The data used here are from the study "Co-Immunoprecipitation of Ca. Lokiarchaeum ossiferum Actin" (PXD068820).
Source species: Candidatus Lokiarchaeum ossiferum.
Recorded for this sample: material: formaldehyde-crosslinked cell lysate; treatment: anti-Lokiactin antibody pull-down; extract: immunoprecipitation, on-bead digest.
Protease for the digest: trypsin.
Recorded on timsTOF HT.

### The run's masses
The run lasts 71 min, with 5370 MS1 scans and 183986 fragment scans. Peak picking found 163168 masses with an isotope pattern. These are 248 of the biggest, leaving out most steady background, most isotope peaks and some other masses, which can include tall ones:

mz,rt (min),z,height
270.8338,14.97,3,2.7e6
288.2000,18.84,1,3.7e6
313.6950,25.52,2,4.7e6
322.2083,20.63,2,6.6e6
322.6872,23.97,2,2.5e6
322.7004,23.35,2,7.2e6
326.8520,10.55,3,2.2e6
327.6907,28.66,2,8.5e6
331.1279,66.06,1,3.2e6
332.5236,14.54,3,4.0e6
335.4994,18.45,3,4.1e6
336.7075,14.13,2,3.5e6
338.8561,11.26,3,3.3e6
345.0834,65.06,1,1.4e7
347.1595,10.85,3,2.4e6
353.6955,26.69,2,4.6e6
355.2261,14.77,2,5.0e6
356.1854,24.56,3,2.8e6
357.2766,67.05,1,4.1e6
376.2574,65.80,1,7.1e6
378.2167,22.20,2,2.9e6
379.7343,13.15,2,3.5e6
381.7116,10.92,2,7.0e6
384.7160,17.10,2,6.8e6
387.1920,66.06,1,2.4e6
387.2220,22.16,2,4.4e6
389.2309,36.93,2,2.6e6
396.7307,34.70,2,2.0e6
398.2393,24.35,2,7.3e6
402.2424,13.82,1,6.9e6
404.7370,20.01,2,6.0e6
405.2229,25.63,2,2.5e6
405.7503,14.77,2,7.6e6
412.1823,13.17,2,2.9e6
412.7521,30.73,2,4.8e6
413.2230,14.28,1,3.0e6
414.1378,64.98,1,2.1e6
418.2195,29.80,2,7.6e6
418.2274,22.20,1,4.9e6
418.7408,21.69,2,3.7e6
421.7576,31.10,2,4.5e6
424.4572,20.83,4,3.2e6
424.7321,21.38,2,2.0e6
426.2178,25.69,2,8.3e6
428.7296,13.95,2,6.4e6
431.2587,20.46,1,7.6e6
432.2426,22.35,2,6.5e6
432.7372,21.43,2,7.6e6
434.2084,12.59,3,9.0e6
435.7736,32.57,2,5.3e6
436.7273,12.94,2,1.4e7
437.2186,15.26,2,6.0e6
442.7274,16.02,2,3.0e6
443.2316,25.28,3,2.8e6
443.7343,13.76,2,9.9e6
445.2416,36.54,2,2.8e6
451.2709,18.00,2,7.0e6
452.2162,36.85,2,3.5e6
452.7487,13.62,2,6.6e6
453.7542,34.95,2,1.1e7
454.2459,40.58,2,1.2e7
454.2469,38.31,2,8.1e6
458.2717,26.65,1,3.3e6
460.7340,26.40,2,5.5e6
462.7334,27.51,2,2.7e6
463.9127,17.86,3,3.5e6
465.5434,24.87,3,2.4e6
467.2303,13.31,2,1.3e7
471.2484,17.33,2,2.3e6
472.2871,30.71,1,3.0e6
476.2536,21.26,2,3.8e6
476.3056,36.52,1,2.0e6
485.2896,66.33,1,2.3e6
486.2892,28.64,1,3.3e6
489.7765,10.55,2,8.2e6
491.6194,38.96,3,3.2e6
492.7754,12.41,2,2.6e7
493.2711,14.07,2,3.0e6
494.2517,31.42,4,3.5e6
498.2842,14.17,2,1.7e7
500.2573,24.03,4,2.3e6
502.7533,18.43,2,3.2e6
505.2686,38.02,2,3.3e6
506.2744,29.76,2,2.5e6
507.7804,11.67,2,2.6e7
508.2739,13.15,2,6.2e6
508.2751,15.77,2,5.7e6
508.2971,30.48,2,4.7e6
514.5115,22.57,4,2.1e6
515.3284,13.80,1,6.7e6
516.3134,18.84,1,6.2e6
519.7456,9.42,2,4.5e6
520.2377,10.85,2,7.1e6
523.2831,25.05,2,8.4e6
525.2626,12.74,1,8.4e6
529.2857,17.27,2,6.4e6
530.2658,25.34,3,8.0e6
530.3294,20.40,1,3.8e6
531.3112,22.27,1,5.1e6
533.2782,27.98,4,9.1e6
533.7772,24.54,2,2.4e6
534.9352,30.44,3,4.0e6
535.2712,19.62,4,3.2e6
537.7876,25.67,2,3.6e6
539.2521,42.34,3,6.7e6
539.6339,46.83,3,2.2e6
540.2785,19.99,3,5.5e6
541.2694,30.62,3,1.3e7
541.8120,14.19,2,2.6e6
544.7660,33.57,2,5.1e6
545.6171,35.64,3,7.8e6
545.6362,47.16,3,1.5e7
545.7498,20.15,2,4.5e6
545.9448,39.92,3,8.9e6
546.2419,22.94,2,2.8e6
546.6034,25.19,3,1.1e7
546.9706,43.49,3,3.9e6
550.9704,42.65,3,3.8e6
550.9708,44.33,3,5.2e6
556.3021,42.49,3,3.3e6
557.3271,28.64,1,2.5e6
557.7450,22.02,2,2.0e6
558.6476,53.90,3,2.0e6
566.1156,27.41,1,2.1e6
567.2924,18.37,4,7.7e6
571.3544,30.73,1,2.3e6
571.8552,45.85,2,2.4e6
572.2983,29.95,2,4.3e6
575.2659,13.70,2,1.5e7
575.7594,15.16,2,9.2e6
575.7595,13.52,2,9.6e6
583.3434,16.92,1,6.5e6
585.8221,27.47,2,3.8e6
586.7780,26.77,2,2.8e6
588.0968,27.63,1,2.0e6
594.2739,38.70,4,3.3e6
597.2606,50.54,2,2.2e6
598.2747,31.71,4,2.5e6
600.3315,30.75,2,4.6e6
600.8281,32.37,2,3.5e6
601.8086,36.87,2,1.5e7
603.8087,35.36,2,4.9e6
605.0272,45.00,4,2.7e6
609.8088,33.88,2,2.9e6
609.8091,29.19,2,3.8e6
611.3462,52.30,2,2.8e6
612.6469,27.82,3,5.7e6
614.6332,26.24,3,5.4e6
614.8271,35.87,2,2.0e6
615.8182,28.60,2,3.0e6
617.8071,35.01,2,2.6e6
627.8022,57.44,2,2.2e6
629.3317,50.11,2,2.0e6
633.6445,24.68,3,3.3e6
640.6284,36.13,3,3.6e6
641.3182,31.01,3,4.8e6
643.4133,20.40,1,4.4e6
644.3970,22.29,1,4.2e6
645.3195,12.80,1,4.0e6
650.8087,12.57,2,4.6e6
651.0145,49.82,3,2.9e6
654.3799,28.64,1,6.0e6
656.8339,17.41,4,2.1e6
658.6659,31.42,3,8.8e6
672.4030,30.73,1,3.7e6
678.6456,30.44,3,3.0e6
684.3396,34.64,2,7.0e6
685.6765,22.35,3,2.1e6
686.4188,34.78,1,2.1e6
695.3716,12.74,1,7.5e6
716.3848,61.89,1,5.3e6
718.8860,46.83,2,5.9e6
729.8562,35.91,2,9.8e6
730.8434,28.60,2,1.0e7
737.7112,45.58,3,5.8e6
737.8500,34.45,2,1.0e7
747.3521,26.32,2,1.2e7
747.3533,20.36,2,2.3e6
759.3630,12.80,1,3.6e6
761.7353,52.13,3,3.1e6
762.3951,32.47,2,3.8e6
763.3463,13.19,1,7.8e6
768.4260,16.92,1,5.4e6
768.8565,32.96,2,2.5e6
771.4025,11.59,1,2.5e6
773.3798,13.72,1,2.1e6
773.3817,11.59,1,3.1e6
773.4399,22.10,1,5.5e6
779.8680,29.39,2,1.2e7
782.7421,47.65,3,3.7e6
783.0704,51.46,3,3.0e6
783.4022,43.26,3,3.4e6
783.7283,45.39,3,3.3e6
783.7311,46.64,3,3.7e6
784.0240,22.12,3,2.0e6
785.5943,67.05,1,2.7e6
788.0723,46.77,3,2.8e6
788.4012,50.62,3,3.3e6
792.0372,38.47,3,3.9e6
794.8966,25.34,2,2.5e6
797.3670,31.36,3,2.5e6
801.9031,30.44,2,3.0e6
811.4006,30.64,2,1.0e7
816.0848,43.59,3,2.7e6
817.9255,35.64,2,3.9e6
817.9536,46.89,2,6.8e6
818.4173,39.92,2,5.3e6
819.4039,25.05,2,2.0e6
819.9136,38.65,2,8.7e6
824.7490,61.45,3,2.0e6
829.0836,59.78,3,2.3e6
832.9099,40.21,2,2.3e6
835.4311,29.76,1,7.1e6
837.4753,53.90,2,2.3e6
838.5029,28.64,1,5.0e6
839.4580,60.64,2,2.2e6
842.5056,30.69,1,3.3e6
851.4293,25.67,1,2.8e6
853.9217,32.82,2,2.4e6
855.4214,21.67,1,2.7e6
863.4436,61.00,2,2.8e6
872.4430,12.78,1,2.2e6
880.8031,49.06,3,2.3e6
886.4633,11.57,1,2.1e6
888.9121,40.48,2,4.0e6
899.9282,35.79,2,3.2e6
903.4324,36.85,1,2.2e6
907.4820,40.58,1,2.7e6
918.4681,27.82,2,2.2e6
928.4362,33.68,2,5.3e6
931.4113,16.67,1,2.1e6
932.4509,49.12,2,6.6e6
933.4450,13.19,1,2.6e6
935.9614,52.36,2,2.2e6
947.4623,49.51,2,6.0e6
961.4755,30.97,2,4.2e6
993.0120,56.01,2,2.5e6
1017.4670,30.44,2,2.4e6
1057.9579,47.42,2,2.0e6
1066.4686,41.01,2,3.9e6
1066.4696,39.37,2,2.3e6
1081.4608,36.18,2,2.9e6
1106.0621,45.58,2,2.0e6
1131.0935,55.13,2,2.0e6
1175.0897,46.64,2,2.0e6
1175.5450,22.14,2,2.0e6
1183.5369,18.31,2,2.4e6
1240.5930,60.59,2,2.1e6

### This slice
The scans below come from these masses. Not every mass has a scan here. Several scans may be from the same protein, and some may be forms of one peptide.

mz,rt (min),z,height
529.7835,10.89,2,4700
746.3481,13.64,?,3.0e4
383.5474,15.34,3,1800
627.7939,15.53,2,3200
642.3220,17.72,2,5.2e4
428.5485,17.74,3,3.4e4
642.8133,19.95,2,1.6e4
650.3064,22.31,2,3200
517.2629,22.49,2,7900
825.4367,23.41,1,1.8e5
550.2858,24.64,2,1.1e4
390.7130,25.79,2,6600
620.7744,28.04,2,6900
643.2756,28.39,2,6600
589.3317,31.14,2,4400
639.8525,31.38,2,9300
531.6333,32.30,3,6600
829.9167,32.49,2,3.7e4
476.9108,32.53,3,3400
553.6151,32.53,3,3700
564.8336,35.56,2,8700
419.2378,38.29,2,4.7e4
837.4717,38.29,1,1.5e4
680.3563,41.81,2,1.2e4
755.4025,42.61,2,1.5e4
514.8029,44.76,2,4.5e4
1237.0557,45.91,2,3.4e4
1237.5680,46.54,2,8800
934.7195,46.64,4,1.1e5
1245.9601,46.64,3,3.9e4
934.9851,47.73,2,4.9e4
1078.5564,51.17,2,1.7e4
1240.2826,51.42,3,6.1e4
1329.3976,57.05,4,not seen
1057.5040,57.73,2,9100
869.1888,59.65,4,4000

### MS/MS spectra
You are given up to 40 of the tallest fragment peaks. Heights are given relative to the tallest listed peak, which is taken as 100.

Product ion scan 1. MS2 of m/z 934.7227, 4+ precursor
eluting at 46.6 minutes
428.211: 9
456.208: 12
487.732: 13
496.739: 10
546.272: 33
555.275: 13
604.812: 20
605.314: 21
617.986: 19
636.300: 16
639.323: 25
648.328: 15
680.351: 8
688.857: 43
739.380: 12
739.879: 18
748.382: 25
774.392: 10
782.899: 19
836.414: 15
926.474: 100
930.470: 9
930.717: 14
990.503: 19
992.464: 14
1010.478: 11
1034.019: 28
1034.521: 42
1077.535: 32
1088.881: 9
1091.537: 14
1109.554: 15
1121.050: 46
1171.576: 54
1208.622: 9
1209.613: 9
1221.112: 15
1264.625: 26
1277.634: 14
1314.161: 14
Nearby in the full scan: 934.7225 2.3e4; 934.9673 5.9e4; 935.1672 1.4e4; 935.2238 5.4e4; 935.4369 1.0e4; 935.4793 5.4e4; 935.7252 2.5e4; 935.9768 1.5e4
Candidate: QSSGLYSLSSVVSVTSSSQPVTC[Carbamidomethyl]NVAHPATNTKVDK - fairly confident
Assignments:
456.208,b5-NH3
617.986,y17+++
636.300,b6
836.414,b8
926.474,y17++
930.470,prec-NH3++++
930.717,prec-NH3++++ 13C
990.503,y18++
992.464,b10-H2O
1010.478,b10
1034.019,y19++
1034.521,y19++ 13C
1077.535,y20++
1091.537,b11-H2O
1109.554,b11
1121.050,y21++
1171.576,y22++
1208.622,b12
1221.112,y23++
1264.625,y24++
1277.634,b13-H2O
1314.161,y25++

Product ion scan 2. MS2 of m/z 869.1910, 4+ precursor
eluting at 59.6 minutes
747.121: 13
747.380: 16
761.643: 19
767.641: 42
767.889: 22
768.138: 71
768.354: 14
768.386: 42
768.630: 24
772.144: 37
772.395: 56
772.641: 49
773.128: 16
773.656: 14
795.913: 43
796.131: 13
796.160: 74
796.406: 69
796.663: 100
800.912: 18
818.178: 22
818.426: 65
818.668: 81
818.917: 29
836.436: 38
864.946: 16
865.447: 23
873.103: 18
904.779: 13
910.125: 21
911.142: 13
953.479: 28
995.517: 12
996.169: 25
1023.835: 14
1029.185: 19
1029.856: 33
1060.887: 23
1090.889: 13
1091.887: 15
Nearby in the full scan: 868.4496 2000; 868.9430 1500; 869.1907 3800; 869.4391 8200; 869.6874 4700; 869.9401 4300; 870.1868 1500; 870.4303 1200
Candidate: no peptide assigned

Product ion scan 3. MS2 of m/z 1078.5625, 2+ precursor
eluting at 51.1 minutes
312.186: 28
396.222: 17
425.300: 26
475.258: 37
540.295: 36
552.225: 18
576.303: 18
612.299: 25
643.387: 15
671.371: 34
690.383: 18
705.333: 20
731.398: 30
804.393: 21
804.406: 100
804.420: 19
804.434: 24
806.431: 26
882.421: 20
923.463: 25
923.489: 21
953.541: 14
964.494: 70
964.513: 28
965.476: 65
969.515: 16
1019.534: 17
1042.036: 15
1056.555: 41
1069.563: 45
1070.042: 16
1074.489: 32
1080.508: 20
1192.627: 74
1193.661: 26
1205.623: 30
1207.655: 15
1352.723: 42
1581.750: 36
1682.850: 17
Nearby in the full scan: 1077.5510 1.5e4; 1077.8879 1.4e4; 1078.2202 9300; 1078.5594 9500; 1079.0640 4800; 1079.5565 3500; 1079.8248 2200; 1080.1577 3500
Candidate: TPIYTLDFQIPQQAEHVR - fairly confident
From: Ribophorin 1 superfamily protein (NEF87_004444, A0ABY6HXA6)
Assignments:
312.186,b3
475.258,b4
540.295,y4
576.303,b5
671.371,b6-H2O
804.420,b7
964.494,y8
1019.534,y17-NH3++
1069.563,prec-H2O++
1070.042,prec-NH3++
1192.627,b10
1205.623,y10
1352.723,y11

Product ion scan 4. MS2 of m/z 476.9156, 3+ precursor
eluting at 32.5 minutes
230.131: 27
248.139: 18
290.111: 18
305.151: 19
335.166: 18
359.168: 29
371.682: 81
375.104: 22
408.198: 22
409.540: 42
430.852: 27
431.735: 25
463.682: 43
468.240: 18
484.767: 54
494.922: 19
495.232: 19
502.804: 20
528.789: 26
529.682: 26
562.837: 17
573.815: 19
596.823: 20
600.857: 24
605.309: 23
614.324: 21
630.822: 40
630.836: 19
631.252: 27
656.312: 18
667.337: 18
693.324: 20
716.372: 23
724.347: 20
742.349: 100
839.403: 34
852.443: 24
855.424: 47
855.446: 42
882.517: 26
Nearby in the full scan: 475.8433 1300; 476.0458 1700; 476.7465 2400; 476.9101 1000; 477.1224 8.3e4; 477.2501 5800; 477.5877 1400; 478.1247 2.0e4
Candidate: ANQFLIETEHAR - tentative
From: Protease HtpX (NEF87_003593, A0ABY6HUX0), if the peptide is right
Assignments:
371.682,y6++
484.767,y8++
495.232,y4-NH3
724.347,y6-H2O
742.349,y6
855.424,y7

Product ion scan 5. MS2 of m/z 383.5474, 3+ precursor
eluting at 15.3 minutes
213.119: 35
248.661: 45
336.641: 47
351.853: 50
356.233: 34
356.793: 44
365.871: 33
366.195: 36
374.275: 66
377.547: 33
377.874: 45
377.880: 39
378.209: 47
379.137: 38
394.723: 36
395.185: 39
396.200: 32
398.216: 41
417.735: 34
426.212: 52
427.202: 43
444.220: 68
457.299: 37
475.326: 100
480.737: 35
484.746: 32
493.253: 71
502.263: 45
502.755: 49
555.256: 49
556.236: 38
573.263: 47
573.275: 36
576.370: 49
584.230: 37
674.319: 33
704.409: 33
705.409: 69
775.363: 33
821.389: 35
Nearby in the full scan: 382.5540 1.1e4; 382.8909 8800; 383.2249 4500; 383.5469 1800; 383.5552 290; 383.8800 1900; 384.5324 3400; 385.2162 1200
Candidate: KWEETTVKK - confident
From: Fused isobutyryl-CoA mutase (NEF87_005034, A0ABY6I248)
Assignments:
374.275,y3
377.547,prec-H2O+++
377.874,prec-NH3+++
377.880,prec-H2O+++ 13C
378.209,prec-NH3+++ 13C
417.735,y7++
426.212,b3-H2O
427.202,b3-NH3
444.220,b3
475.326,y4
493.253,b8-NH3++
502.263,y8-NH3++
555.256,b4-H2O
556.236,b4-NH3
573.263,b4
576.370,y5
674.319,b5
705.409,y6
775.363,b6

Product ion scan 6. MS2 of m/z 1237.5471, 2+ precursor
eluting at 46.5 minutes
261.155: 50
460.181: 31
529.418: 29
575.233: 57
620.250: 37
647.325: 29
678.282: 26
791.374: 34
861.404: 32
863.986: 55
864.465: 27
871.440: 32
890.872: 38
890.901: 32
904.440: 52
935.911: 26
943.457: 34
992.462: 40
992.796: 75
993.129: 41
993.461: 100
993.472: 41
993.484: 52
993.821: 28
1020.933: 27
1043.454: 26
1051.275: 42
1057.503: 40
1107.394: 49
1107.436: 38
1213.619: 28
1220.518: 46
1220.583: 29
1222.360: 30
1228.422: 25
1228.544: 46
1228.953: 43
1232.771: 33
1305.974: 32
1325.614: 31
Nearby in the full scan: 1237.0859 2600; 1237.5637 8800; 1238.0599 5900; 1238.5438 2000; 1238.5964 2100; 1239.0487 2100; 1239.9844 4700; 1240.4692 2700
Candidate: not identified

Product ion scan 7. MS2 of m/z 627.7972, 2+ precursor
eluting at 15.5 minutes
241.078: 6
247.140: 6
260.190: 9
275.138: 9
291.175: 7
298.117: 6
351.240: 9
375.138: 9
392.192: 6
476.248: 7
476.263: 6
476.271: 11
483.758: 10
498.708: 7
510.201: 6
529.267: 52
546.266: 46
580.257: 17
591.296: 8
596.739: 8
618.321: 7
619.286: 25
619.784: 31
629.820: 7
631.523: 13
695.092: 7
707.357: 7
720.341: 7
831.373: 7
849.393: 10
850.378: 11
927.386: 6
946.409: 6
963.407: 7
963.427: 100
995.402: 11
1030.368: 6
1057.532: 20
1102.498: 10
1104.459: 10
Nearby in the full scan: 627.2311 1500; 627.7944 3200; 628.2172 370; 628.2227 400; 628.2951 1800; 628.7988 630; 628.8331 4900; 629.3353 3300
Candidate: YKNEEDSELK - confident
From: 4Fe-4S ferredoxin-type domain-containing protein (NEF87_002005, A0ABY6HQB7)
Assignments:
275.138,b2-NH3
476.271,y4
546.266,y9++
591.296,y5
619.286,prec-NH3++
619.784,prec-NH3++ 13C
720.341,y6
831.373,y7-H2O
849.393,y7
946.409,y8-NH3
963.427,y8
995.402,b8

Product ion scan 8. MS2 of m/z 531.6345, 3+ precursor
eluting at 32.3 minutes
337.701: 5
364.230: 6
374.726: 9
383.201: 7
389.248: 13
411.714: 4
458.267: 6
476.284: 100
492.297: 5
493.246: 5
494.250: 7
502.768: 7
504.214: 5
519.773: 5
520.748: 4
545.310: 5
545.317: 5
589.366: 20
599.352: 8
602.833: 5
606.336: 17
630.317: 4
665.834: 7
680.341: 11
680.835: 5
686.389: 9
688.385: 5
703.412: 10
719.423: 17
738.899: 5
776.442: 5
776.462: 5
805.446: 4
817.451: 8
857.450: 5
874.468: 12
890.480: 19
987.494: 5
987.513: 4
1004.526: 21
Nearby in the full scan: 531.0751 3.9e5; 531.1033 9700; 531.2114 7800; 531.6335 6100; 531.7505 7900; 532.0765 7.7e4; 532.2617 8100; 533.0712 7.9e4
Candidate: LIHQNLGNNISTIR - confident
From: RING-type domain-containing protein (NEF87_004086, A0ABY6HWA4)
Assignments:
364.230,b3
389.248,y3
458.267,y4-H2O
476.284,y4
492.297,b4
494.250,b9-NH3++
502.768,b9++
589.366,y5
602.833,b11++
606.336,b5
686.389,y6-NH3
703.412,y6
719.423,b6
776.442,b7
817.451,y7
857.450,y8-NH3
874.468,y8
890.480,b8
987.494,b9-NH3
1004.526,b9

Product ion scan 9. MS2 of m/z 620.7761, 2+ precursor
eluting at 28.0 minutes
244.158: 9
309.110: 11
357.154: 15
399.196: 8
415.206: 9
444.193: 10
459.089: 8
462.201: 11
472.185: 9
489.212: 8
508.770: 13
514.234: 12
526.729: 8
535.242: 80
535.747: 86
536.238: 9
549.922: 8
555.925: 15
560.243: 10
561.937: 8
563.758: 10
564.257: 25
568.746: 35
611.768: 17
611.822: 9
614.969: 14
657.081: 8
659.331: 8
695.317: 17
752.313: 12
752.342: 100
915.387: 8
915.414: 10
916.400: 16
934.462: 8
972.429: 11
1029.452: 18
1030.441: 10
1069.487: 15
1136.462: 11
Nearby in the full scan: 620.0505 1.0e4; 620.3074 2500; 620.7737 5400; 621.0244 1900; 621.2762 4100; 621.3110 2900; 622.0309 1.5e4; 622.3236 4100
Candidate: NGPGYGGSC[Carbamidomethyl]FPK - confident
From: UDP-glucose 6-dehydrogenase (NEF87_004130, A0ABY6HWD6)
Assignments:
472.185,b5-NH3
489.212,b5
526.729,y10-NH3++
535.242,y10++
535.747,y10++ 13C
563.758,y11++
611.768,prec-H2O++
695.317,y6
752.342,y7
915.414,y8
972.429,y9
1069.487,y10

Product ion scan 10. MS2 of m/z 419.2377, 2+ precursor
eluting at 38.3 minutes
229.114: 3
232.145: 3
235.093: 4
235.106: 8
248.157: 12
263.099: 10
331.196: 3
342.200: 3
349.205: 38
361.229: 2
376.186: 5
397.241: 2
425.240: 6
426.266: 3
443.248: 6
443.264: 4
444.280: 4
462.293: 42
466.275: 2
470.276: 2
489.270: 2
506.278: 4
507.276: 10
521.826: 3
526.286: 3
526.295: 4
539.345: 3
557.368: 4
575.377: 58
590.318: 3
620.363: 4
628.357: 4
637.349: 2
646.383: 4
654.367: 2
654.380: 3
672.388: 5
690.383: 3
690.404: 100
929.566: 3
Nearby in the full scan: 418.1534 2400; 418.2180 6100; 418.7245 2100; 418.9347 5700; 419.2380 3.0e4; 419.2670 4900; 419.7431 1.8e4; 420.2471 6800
Candidate: FDILTTK - confident
From: Ribophorin 1 superfamily protein (NEF87_004444, A0ABY6HXA6)
Assignments:
235.106,a2
248.157,y2
263.099,b2
331.196,y3-H2O
342.200,int. DIL
349.205,y3
376.186,b3
443.248,int. DILT
444.280,y4-H2O
462.293,y4
489.270,b4
557.368,y5-H2O
575.377,y5
590.318,b5
672.388,y6-H2O
690.404,y6

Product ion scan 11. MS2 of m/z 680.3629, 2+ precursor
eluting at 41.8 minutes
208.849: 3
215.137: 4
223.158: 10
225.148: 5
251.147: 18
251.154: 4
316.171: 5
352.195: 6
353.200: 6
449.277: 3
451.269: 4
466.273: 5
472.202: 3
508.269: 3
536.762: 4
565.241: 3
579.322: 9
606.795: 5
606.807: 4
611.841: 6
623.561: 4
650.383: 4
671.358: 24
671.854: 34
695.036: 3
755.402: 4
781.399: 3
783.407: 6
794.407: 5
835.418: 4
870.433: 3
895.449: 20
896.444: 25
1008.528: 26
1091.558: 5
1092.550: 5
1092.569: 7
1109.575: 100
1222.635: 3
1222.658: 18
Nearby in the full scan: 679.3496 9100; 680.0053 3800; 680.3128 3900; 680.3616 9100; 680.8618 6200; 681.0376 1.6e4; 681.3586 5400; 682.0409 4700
Candidate: HITINSWGYIR - confident
From: Ribophorin 1 superfamily protein (NEF87_004444, A0ABY6HXA6)
Assignments:
223.158,a2
251.147,b2
352.195,b3
451.269,y3
536.762,b9++
579.322,b5
611.841,y10++
671.358,prec-H2O++
671.854,prec-NH3++
781.399,y6
835.418,b7-NH3
895.449,y7
1008.528,y8
1091.558,y9-H2O
1092.550,y9-NH3
1109.575,y9
1222.658,y10

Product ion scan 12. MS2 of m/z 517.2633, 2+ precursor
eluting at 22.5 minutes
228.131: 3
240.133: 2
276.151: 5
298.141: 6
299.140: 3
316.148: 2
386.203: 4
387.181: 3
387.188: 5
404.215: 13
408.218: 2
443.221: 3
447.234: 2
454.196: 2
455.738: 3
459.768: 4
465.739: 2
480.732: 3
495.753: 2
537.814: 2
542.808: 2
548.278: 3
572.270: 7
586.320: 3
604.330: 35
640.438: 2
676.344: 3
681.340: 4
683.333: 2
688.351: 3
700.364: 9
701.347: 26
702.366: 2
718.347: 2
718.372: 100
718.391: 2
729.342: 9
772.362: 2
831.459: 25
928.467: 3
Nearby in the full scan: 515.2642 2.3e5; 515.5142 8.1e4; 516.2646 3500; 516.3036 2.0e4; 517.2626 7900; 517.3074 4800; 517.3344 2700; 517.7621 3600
Candidate: DSINSLQEK - confident
From: Ribophorin 1 superfamily protein (NEF87_004444, A0ABY6HXA6)
Assignments:
276.151,y2
298.141,b3-H2O
316.148,b3
386.203,y3-H2O
387.188,y3-NH3
404.215,y3
586.320,y5-H2O
604.330,y5
700.364,y6-H2O
701.347,y6-NH3
718.372,y6
831.459,y7

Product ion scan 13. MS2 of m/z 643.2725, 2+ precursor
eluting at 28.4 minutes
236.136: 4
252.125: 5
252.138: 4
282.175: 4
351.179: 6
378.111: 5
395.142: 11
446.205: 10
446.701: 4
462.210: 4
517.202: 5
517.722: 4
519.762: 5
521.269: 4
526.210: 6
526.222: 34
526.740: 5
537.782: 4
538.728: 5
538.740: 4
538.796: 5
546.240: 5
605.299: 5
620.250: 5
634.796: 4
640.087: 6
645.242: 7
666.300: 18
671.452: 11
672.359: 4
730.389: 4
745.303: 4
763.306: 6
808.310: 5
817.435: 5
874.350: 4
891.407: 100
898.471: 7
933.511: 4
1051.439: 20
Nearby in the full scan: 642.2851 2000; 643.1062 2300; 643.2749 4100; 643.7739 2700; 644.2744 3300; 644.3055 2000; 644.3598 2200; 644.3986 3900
Candidate: AYC[Carbamidomethyl]PQGMEMAK - fairly confident
From: UDP-glucose 6-dehydrogenase (NEF87_004130, A0ABY6HWD6)
Assignments:
395.142,b3
446.205,y8++
526.222,y9++
620.250,b5
666.300,y6
808.310,b7
891.407,y8
1051.439,y9

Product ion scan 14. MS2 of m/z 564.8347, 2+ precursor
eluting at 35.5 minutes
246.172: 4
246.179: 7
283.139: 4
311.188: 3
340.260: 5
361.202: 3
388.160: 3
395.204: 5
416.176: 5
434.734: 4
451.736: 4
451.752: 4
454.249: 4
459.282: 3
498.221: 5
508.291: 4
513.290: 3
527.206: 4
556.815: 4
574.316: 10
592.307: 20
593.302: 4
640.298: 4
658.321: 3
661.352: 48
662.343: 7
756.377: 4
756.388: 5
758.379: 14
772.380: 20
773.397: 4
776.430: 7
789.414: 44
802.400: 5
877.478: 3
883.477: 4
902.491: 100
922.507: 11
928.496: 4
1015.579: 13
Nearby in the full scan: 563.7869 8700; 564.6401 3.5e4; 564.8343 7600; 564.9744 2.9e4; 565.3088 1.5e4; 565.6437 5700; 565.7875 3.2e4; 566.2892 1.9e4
Candidate: ILLQSNVDVK - confident
From: Ribophorin 1 superfamily protein (NEF87_004444, A0ABY6HXA6)
Assignments:
246.179,y2
340.260,b3
361.202,y3
395.204,y7++
416.176,int. SNVD
451.752,y8++
508.291,y9++
574.316,y5
661.352,y6
772.380,y7-NH3
789.414,y7
883.477,b8
902.491,y8
1015.579,y9

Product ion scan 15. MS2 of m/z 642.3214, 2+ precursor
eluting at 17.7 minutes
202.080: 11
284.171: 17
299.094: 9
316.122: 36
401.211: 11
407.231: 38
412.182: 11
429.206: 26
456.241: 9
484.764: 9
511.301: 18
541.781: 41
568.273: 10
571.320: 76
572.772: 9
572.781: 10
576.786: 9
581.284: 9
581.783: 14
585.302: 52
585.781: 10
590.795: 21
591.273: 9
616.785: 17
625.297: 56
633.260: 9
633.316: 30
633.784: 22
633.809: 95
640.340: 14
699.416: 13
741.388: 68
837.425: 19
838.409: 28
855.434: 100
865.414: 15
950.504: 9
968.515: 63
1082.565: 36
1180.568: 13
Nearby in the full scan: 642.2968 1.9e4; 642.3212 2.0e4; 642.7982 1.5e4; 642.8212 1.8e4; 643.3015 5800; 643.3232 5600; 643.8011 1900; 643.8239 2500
Candidate: NSNLNTENIHK - confident
From: Ribophorin 1 superfamily protein (NEF87_004444, A0ABY6HXA6)
Assignments:
202.080,b2
284.171,y2
299.094,b3-NH3
316.122,b3
401.211,a4
412.182,b4-NH3
429.206,b4
484.764,y8++
511.301,y4
541.781,y9++
576.786,y10-NH3++
585.302,y10++
633.316,prec-H2O++
633.809,prec-NH3++
640.340,y5
741.388,y6
837.425,y7-H2O
838.409,y7-NH3
855.434,y7
950.504,y8-H2O
968.515,y8
1082.565,y9

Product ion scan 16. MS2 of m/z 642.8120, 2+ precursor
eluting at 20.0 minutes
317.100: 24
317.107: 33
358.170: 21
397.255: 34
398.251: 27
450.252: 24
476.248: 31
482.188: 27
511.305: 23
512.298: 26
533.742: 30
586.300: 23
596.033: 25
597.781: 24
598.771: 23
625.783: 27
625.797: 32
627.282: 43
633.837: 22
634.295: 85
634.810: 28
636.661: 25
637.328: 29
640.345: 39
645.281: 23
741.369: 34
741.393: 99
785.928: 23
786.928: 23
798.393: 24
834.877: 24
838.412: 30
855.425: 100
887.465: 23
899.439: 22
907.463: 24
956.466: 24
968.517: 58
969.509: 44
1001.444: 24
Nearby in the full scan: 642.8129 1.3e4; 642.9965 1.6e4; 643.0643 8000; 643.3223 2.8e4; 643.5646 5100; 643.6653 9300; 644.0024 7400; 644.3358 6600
Against scan 15, this peptide measures about 0.98 Da heavier. The peaks in common include scan 15's y4, y5, y6, y7 and y8. Moved by the same mass: that scan's b3 to 317.107.
Candidate: N[Deamidated]SNLNTENIHK - leaning; else NSN[Deamidated]LNTENIHK - doubtful
From: Ribophorin 1 superfamily protein (NEF87_004444, A0ABY6HXA6)
Assignments (first sequence):
317.107,b3
397.255,y3
476.248,y8-NH3++
511.305,y4
627.282,b6-H2O
634.295,prec-NH3++
640.345,y5
645.281,b6
741.393,y6
838.412,y7-NH3
855.425,y7
968.517,y8
1001.444,b9

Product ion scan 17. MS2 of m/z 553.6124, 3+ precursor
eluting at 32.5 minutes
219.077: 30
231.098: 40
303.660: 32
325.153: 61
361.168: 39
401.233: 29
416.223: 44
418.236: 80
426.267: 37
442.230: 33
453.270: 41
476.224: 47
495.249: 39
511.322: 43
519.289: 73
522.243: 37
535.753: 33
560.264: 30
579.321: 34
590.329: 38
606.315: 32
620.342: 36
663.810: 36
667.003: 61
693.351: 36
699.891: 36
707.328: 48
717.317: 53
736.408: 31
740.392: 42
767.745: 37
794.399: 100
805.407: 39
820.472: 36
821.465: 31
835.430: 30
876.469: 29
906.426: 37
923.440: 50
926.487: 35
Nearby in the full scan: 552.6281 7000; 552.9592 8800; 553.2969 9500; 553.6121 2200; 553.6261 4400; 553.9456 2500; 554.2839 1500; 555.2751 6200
Candidate: TATSIVYETSSTGVSR - fairly confident
From: Ribophorin 1 superfamily protein (NEF87_004444, A0ABY6HXA6)
Assignments:
303.660,y6++
361.168,b4
418.236,y4
519.289,y5
606.315,y6
693.351,y7
794.399,y8
906.426,y9-NH3
923.440,y9

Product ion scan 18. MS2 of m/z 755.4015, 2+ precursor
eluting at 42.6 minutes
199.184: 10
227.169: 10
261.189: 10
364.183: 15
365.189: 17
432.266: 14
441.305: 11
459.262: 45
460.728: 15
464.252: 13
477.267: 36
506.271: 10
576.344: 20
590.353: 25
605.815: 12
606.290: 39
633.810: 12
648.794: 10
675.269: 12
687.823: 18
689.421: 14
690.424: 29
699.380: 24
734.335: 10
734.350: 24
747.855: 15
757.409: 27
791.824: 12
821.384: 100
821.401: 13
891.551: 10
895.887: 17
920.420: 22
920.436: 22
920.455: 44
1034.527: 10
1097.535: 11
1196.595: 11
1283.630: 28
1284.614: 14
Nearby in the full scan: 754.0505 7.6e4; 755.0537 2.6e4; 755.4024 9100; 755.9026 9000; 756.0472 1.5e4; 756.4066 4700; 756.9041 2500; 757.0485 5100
Candidate: IISYLVSQGC[Carbamidomethyl]EIK - confident
From: UDP-glucose 6-dehydrogenase (NEF87_004130, A0ABY6HWD6)
Assignments:
364.183,int. ISY
459.262,b4-H2O
460.728,y8++
477.267,b4
590.353,b5
606.290,y5
633.810,y11-NH3++
689.421,b6
734.350,y6
821.384,y7
920.455,y8
1196.595,y10
1283.630,y11

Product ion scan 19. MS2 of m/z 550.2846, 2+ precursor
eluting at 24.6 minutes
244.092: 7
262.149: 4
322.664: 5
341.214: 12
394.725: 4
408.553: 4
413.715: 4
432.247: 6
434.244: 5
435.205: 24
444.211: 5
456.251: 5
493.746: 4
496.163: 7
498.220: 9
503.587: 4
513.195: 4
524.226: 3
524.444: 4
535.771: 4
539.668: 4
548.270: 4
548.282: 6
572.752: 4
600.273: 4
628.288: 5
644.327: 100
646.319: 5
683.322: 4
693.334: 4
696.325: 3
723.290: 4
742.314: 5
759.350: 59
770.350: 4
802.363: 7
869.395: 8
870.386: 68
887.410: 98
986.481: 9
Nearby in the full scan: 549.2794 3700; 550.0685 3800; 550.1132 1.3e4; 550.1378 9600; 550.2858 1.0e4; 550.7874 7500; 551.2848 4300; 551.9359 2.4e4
Candidate: LVQDPDGIDK - confident
From: Ribbon-helix-helix protein CopG domain-containing protein (NEF87_002836, A0ABY6HT15)
Assignments:
244.092,int. QD
322.664,y6++
341.214,b3
432.247,y4
435.205,y8-H2O++
444.211,y8++
456.251,b4
493.746,y9++
498.220,int. PDGID
644.327,y6
742.314,y7-NH3
759.350,y7
869.395,y8-H2O
870.386,y8-NH3
887.410,y8
986.481,y9

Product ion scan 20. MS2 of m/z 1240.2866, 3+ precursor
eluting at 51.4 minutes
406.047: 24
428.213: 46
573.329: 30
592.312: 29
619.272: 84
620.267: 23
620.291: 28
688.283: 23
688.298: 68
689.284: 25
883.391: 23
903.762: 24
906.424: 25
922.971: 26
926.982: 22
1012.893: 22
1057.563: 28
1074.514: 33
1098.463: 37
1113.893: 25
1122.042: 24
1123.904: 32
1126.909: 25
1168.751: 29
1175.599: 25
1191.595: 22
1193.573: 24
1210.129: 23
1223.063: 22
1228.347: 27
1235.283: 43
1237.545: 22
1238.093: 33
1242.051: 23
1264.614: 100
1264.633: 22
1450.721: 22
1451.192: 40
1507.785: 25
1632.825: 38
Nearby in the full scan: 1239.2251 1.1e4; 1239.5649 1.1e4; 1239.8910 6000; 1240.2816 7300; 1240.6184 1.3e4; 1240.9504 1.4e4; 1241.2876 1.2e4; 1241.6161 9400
Candidate: Q[Ammonia-loss]SSGLYSLSSVVSVTSSSQPVTC[Carbamidomethyl]NVAHPATNTKVDK - doubtful
Assignments:
573.329,y5-NH3
619.272,b6
688.298,b7-H2O
689.284,b7-NH3
906.424,b9
1074.514,b11-H2O
1191.595,b12
1264.633,y24++
1450.721,y28++

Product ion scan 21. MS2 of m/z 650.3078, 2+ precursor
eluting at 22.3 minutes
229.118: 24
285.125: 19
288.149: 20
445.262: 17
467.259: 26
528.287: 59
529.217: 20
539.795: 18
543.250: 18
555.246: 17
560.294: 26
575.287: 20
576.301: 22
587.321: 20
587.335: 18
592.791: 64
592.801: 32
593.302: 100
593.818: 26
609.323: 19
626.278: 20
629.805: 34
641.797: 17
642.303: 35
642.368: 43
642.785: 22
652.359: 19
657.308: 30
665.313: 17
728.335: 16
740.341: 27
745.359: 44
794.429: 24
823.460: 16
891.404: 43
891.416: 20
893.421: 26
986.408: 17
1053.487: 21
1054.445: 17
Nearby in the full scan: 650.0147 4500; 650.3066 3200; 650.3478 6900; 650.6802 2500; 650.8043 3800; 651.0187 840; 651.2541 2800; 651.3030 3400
Candidate: DLYYANDNRR - confident
From: NTP pyrophosphohydrolase MazG-like domain-containing protein (NEF87_004446, A0ABY6HXA3)
Assignments:
229.118,b2
445.262,y3
555.246,b4
560.294,y4
592.791,y9++
626.278,b5
641.797,prec-NH3++
657.308,y5-NH3
728.335,y6-NH3
745.359,y6
891.404,y7-NH3
1053.487,y8-H2O

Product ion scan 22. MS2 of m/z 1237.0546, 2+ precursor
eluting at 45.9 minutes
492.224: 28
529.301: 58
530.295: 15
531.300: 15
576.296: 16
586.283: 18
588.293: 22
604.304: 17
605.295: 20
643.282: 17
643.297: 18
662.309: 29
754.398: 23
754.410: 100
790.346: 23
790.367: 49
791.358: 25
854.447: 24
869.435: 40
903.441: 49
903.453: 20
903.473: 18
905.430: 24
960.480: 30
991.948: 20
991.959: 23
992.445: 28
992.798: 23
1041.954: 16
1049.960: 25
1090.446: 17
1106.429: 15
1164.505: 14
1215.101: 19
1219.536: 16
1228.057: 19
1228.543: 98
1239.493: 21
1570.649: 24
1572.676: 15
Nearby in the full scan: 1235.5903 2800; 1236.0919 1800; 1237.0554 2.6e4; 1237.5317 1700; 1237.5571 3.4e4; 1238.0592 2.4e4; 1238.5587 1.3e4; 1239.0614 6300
Candidate: IFDDIGELGNGDNEDDPQPDAVK - fairly confident
From: Ribophorin 1 superfamily protein (NEF87_004444, A0ABY6HXA6)
Assignments:
529.301,y5
586.283,b5-H2O
604.304,b5
643.297,b6-H2O
754.410,y7
790.367,b7
869.435,y8
903.441,b8
960.480,b9
991.948,y19++
992.445,y19++ 13C
1228.057,prec-H2O++
1228.543,prec-NH3++
1570.649,y15

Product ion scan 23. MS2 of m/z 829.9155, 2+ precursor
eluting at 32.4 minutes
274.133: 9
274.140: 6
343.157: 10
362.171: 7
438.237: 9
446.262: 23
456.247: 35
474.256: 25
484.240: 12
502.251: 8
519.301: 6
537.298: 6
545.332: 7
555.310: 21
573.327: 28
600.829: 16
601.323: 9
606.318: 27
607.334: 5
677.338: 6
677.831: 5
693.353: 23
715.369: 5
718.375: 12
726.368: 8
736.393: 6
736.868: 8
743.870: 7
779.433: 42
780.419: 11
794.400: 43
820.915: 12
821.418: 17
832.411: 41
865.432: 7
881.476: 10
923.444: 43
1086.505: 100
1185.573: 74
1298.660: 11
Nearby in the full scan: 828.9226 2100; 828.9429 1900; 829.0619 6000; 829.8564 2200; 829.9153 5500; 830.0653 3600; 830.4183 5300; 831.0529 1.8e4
The same neutral mass as scan 17, at another charge and at about the same time. The peaks in common include that scan's y6, y7, y8 and y9.
Candidate: TATSIVYETSSTGVSR - confident
From: Ribophorin 1 superfamily protein (NEF87_004444, A0ABY6HXA6)
Assignments:
274.140,b3
343.157,b4-H2O
446.262,a5
456.247,b5-H2O
474.256,b5
545.332,a6
555.310,b6-H2O
573.327,b6
606.318,y6
693.353,y7
718.375,b7-H2O
736.393,b7
743.870,y14++
794.400,y8
820.915,prec-H2O++
821.418,prec-H2O++ 13C
865.432,b8
923.444,y9
1086.505,y10
1185.573,y11
1298.660,y12

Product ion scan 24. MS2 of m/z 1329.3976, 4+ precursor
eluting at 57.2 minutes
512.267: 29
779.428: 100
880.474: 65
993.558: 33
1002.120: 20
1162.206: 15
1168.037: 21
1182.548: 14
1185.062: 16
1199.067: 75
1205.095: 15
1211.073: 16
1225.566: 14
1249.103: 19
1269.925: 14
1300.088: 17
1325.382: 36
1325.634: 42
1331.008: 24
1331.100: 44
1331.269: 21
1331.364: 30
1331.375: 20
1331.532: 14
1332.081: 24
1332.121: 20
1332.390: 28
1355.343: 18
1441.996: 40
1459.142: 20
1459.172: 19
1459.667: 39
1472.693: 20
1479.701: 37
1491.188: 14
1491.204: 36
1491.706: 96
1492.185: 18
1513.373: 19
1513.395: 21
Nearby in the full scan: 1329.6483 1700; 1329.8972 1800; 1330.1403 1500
Candidate: unidentified

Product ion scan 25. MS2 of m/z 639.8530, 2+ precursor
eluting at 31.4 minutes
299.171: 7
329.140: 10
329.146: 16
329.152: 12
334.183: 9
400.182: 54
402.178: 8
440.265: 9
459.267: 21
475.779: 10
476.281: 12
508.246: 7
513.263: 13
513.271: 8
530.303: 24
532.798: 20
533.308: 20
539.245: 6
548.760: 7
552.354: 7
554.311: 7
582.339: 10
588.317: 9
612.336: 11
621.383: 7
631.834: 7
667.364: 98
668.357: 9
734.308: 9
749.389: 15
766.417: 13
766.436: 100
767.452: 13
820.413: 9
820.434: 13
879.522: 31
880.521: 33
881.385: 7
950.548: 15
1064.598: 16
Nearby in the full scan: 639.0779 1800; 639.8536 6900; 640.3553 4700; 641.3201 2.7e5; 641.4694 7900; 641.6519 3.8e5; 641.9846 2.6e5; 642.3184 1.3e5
Candidate: DVNAIVHAGQVR - confident
From: UDP-glucose 6-dehydrogenase (NEF87_004130, A0ABY6HWD6)
Assignments:
299.171,int. NAI
329.146,b3
334.183,y6++
400.182,b4
440.265,y8++
459.267,y4
475.779,y9++
513.263,b5
513.271,y5-NH3
530.303,y5
532.798,y10++
582.339,y11++
612.336,b6
667.364,y6
749.389,b7
766.436,y7
820.434,b8
879.522,y8
880.521,y8 13C
950.548,y9
1064.598,y10

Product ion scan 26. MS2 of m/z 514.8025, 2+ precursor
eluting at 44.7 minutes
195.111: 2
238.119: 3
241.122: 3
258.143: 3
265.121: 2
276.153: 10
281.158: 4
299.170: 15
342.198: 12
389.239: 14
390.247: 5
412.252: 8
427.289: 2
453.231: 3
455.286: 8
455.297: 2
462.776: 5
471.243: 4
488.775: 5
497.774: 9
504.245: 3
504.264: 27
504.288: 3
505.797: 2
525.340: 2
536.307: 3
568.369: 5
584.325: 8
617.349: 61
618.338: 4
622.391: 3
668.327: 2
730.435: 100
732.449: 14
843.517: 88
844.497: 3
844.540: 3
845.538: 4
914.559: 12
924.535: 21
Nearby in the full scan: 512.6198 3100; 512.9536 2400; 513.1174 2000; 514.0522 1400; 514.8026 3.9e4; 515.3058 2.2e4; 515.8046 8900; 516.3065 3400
Candidate: NALLIDIEK - confident
From: Ribophorin 1 superfamily protein (NEF87_004444, A0ABY6HXA6)
Assignments:
258.143,y2-H2O
276.153,y2
281.158,b3-H2O
299.170,b3
389.239,y3
412.252,b4
455.286,int. LLID
471.243,int. IDIE
504.264,y4
505.797,prec-H2O++
525.340,b5
617.349,y5
730.435,y6
843.517,y7
914.559,y8

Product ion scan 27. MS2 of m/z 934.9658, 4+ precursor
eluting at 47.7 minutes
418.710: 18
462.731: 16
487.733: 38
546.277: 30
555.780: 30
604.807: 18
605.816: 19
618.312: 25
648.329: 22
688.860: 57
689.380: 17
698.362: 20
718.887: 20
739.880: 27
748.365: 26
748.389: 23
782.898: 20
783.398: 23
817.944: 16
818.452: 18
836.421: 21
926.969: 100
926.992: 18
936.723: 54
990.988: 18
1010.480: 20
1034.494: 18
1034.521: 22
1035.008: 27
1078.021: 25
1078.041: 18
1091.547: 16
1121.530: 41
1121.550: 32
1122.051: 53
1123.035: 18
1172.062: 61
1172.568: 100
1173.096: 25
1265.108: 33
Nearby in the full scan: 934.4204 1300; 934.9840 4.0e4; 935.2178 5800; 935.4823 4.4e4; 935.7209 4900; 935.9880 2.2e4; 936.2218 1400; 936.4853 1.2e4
Candidate: QSSGLYSLSSVVSVTSSSQPVTC[Carbamidomethyl]N[Deamidated]VAHPATNTKVDK - doubtful; else QSSGLYSLSSVVSVTSSSQPVTC[Carbamidomethyl]NVAHPATN[Deamidated]TKVDK - doubtful
Assignments (first sequence):
618.312,y17+++
698.362,y13++
836.421,b8
926.969,y17++
990.988,y18++
1010.480,b10
1034.521,y19++
1078.021,y20++
1091.547,b11-H2O
1121.550,y21++
1122.051,y21++ 13C
1172.062,y22++
1172.568,y22++ 13C
1265.108,y24++

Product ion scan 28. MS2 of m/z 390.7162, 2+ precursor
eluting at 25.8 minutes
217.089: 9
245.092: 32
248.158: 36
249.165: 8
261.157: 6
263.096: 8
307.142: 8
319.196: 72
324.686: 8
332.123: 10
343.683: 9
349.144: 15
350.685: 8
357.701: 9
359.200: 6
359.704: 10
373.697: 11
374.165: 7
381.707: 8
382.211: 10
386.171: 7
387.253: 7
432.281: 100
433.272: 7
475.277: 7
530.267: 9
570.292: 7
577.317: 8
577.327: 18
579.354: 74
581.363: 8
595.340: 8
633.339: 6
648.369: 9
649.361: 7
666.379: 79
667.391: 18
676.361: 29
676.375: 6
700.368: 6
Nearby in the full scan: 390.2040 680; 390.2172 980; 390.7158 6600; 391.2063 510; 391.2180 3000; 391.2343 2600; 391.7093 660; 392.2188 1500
Candidate: NSFLATK - fairly confident
From: UDP-glucose 6-dehydrogenase (NEF87_004130, A0ABY6HWD6)
Assignments:
248.158,y2
261.157,int. FL
319.196,y3
324.686,y6-H2O++
332.123,b3-NH3
349.144,b3
381.707,prec-H2O++
432.281,y4
579.354,y5
648.369,y6-H2O
649.361,y6-NH3
666.379,y6

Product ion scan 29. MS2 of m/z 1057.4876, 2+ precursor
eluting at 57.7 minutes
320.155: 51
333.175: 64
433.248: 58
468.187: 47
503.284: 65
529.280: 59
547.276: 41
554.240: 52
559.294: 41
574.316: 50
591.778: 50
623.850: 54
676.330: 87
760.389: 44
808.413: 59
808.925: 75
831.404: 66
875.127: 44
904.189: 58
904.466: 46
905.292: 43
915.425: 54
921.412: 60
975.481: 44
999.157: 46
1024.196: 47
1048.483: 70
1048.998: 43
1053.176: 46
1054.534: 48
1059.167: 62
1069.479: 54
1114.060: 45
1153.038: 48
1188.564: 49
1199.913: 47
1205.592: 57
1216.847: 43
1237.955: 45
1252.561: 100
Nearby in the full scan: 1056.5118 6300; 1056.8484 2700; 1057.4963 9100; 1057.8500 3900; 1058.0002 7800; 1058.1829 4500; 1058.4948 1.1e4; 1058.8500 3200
Candidate: ITFANEWANFC[Carbamidomethyl]DAAGIDAK - fairly confident
From: UDP-glucose 6-dehydrogenase (NEF87_004130, A0ABY6HWD6)
Assignments:
333.175,y3
433.248,b4
503.284,y5
529.280,b5-H2O
574.316,y6
676.330,b6
760.389,y8
915.425,b8-H2O
1048.483,prec-H2O++
1252.561,y12

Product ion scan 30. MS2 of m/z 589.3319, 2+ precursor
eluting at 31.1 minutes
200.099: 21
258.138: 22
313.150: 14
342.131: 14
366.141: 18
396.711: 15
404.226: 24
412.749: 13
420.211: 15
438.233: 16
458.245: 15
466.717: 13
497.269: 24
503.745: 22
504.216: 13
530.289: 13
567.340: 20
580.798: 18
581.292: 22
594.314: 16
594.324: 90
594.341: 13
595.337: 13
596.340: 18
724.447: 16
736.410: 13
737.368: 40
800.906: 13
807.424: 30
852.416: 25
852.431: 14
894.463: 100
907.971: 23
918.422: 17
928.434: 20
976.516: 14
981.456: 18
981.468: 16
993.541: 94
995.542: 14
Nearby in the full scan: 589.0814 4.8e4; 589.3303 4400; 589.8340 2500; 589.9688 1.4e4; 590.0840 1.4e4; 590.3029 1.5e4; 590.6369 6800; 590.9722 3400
Candidate: AIVSNVGVYQK - confident
From: Oligoendopeptidase F (NEF87_002968, A0ABY6HTK1)
Assignments:
404.226,y7++
438.233,y3
497.269,y9++
594.324,y5
807.424,y7
894.463,y8
976.516,y9-NH3
993.541,y9

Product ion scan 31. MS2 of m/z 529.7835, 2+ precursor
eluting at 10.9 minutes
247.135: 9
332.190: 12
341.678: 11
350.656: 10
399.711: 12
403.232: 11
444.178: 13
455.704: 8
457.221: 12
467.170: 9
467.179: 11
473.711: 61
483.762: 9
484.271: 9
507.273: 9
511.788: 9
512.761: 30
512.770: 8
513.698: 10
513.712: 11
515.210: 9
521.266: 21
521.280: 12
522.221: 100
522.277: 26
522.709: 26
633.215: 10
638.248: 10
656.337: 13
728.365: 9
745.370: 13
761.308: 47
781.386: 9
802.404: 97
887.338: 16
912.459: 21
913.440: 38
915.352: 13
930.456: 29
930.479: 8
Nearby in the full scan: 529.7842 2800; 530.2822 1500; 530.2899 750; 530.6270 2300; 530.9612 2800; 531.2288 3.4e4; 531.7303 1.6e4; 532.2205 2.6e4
Candidate: KQGDLNAANK - confident
From: RING-type domain-containing protein (NEF87_004086, A0ABY6HWA4)
Assignments:
332.190,y3
399.711,b8++
403.232,y4
457.221,y9-NH3++
521.266,prec-NH3++
656.337,b6
728.365,y7-NH3
745.370,y7
781.386,b8-NH3
802.404,y8
912.459,b9
913.440,y9-NH3
930.456,y9

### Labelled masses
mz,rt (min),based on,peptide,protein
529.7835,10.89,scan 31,KQGDLNAANK,RING-type domain-containing protein (A0ABY6HWA4)
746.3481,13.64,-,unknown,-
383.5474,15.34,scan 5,KWEETTVKK,Fused isobutyryl-CoA mutase (A0ABY6I248)
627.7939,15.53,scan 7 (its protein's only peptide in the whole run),YKNEEDSELK,4Fe-4S ferredoxin-type domain-containing protein (A0ABY6HQB7) (rests on one peptide)
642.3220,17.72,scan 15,NSNLNTENIHK,Ribophorin 1 superfamily protein (A0ABY6HXA6)
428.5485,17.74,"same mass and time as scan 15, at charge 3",NSNLNTENIHK,Ribophorin 1 superfamily protein (A0ABY6HXA6)
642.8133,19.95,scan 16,N[Deamidated]SNLNTENIHK (site uncertain),Ribophorin 1 superfamily protein (A0ABY6HXA6)
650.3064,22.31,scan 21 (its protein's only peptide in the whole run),DLYYANDNRR,NTP pyrophosphohydrolase MazG-like domain-containing protein (A0ABY6HXA3) (rests on one peptide)
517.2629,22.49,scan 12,DSINSLQEK,Ribophorin 1 superfamily protein (A0ABY6HXA6)
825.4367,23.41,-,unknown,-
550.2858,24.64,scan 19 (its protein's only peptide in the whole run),LVQDPDGIDK,Ribbon-helix-helix protein CopG domain-containing protein (A0ABY6HT15) (rests on one peptide)
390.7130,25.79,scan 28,NSFLATK,UDP-glucose 6-dehydrogenase (A0ABY6HWD6)
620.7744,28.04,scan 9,NGPGYGGSC[Carbamidomethyl]FPK,UDP-glucose 6-dehydrogenase (A0ABY6HWD6)
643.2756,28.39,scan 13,AYC[Carbamidomethyl]PQGMEMAK,UDP-glucose 6-dehydrogenase (A0ABY6HWD6)
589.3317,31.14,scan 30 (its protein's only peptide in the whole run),AIVSNVGVYQK,Oligoendopeptidase F (A0ABY6HTK1) (rests on one peptide)
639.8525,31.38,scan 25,DVNAIVHAGQVR,UDP-glucose 6-dehydrogenase (A0ABY6HWD6)
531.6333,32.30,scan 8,LIHQNLGNNISTIR,RING-type domain-containing protein (A0ABY6HWA4)
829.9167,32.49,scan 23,TATSIVYETSSTGVSR,Ribophorin 1 superfamily protein (A0ABY6HXA6)
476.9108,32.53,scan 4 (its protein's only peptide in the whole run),ANQFLIETEHAR (only a guess),"Protease HtpX (A0ABY6HUX0), if the peptide is right (rests on one peptide)"
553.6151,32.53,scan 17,TATSIVYETSSTGVSR,Ribophorin 1 superfamily protein (A0ABY6HXA6)
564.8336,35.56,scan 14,ILLQSNVDVK,Ribophorin 1 superfamily protein (A0ABY6HXA6)
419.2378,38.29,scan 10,FDILTTK,Ribophorin 1 superfamily protein (A0ABY6HXA6)
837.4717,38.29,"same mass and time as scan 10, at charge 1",FDILTTK,Ribophorin 1 superfamily protein (A0ABY6HXA6)
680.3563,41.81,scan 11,HITINSWGYIR,Ribophorin 1 superfamily protein (A0ABY6HXA6)
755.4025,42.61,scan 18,IISYLVSQGC[Carbamidomethyl]EIK,UDP-glucose 6-dehydrogenase (A0ABY6HWD6)
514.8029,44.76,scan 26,NALLIDIEK,Ribophorin 1 superfamily protein (A0ABY6HXA6)
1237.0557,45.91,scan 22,IFDDIGELGNGDNEDDPQPDAVK,Ribophorin 1 superfamily protein (A0ABY6HXA6)
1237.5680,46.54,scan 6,unknown,-
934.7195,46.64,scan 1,QSSGLYSLSSVVSVTSSSQPVTC[Carbamidomethyl]NVAHPATNTKVDK,-
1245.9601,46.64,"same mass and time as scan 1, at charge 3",QSSGLYSLSSVVSVTSSSQPVTC[Carbamidomethyl]NVAHPATNTKVDK,-
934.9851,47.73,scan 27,QSSGLYSLSSVVSVTSSSQPVTC[Carbamidomethyl]N[Deamidated]VAHPATNTKVDK (only a guess),-
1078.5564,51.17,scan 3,TPIYTLDFQIPQQAEHVR,Ribophorin 1 superfamily protein (A0ABY6HXA6)
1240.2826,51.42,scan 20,Q[Ammonia-loss]SSGLYSLSSVVSVTSSSQPVTC[Carbamidomethyl]NVAHPATNTKVDK (only a guess),-
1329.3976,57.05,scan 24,unknown,-
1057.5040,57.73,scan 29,ITFANEWANFC[Carbamidomethyl]DAAGIDAK,UDP-glucose 6-dehydrogenase (A0ABY6HWD6)
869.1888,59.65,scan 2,unknown,-

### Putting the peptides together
- Scans 3, 10, 11, 12, 14, 15, 16, 17, 22, 23 and 26: 9 peptides of Ribophorin 1 superfamily protein (NEF87_004444, A0ABY6HXA6). These scans cover residues 249-259, 272-312, 367-373, 395-421, 492-500, 539-548 and 566-574 of its 616 residues.
- Scans 8 and 31: 2 peptides of RING-type domain-containing protein (NEF87_004086, A0ABY6HWA4). These scans cover residues 84-97 and 317-326 of its 646 residues.
- Scans 9, 13, 18, 25, 28 and 29: 6 peptides of UDP-glucose 6-dehydrogenase (NEF87_004130, A0ABY6HWD6). These scans cover residues 215-240, 259-282 and 341-364 of its 435 residues.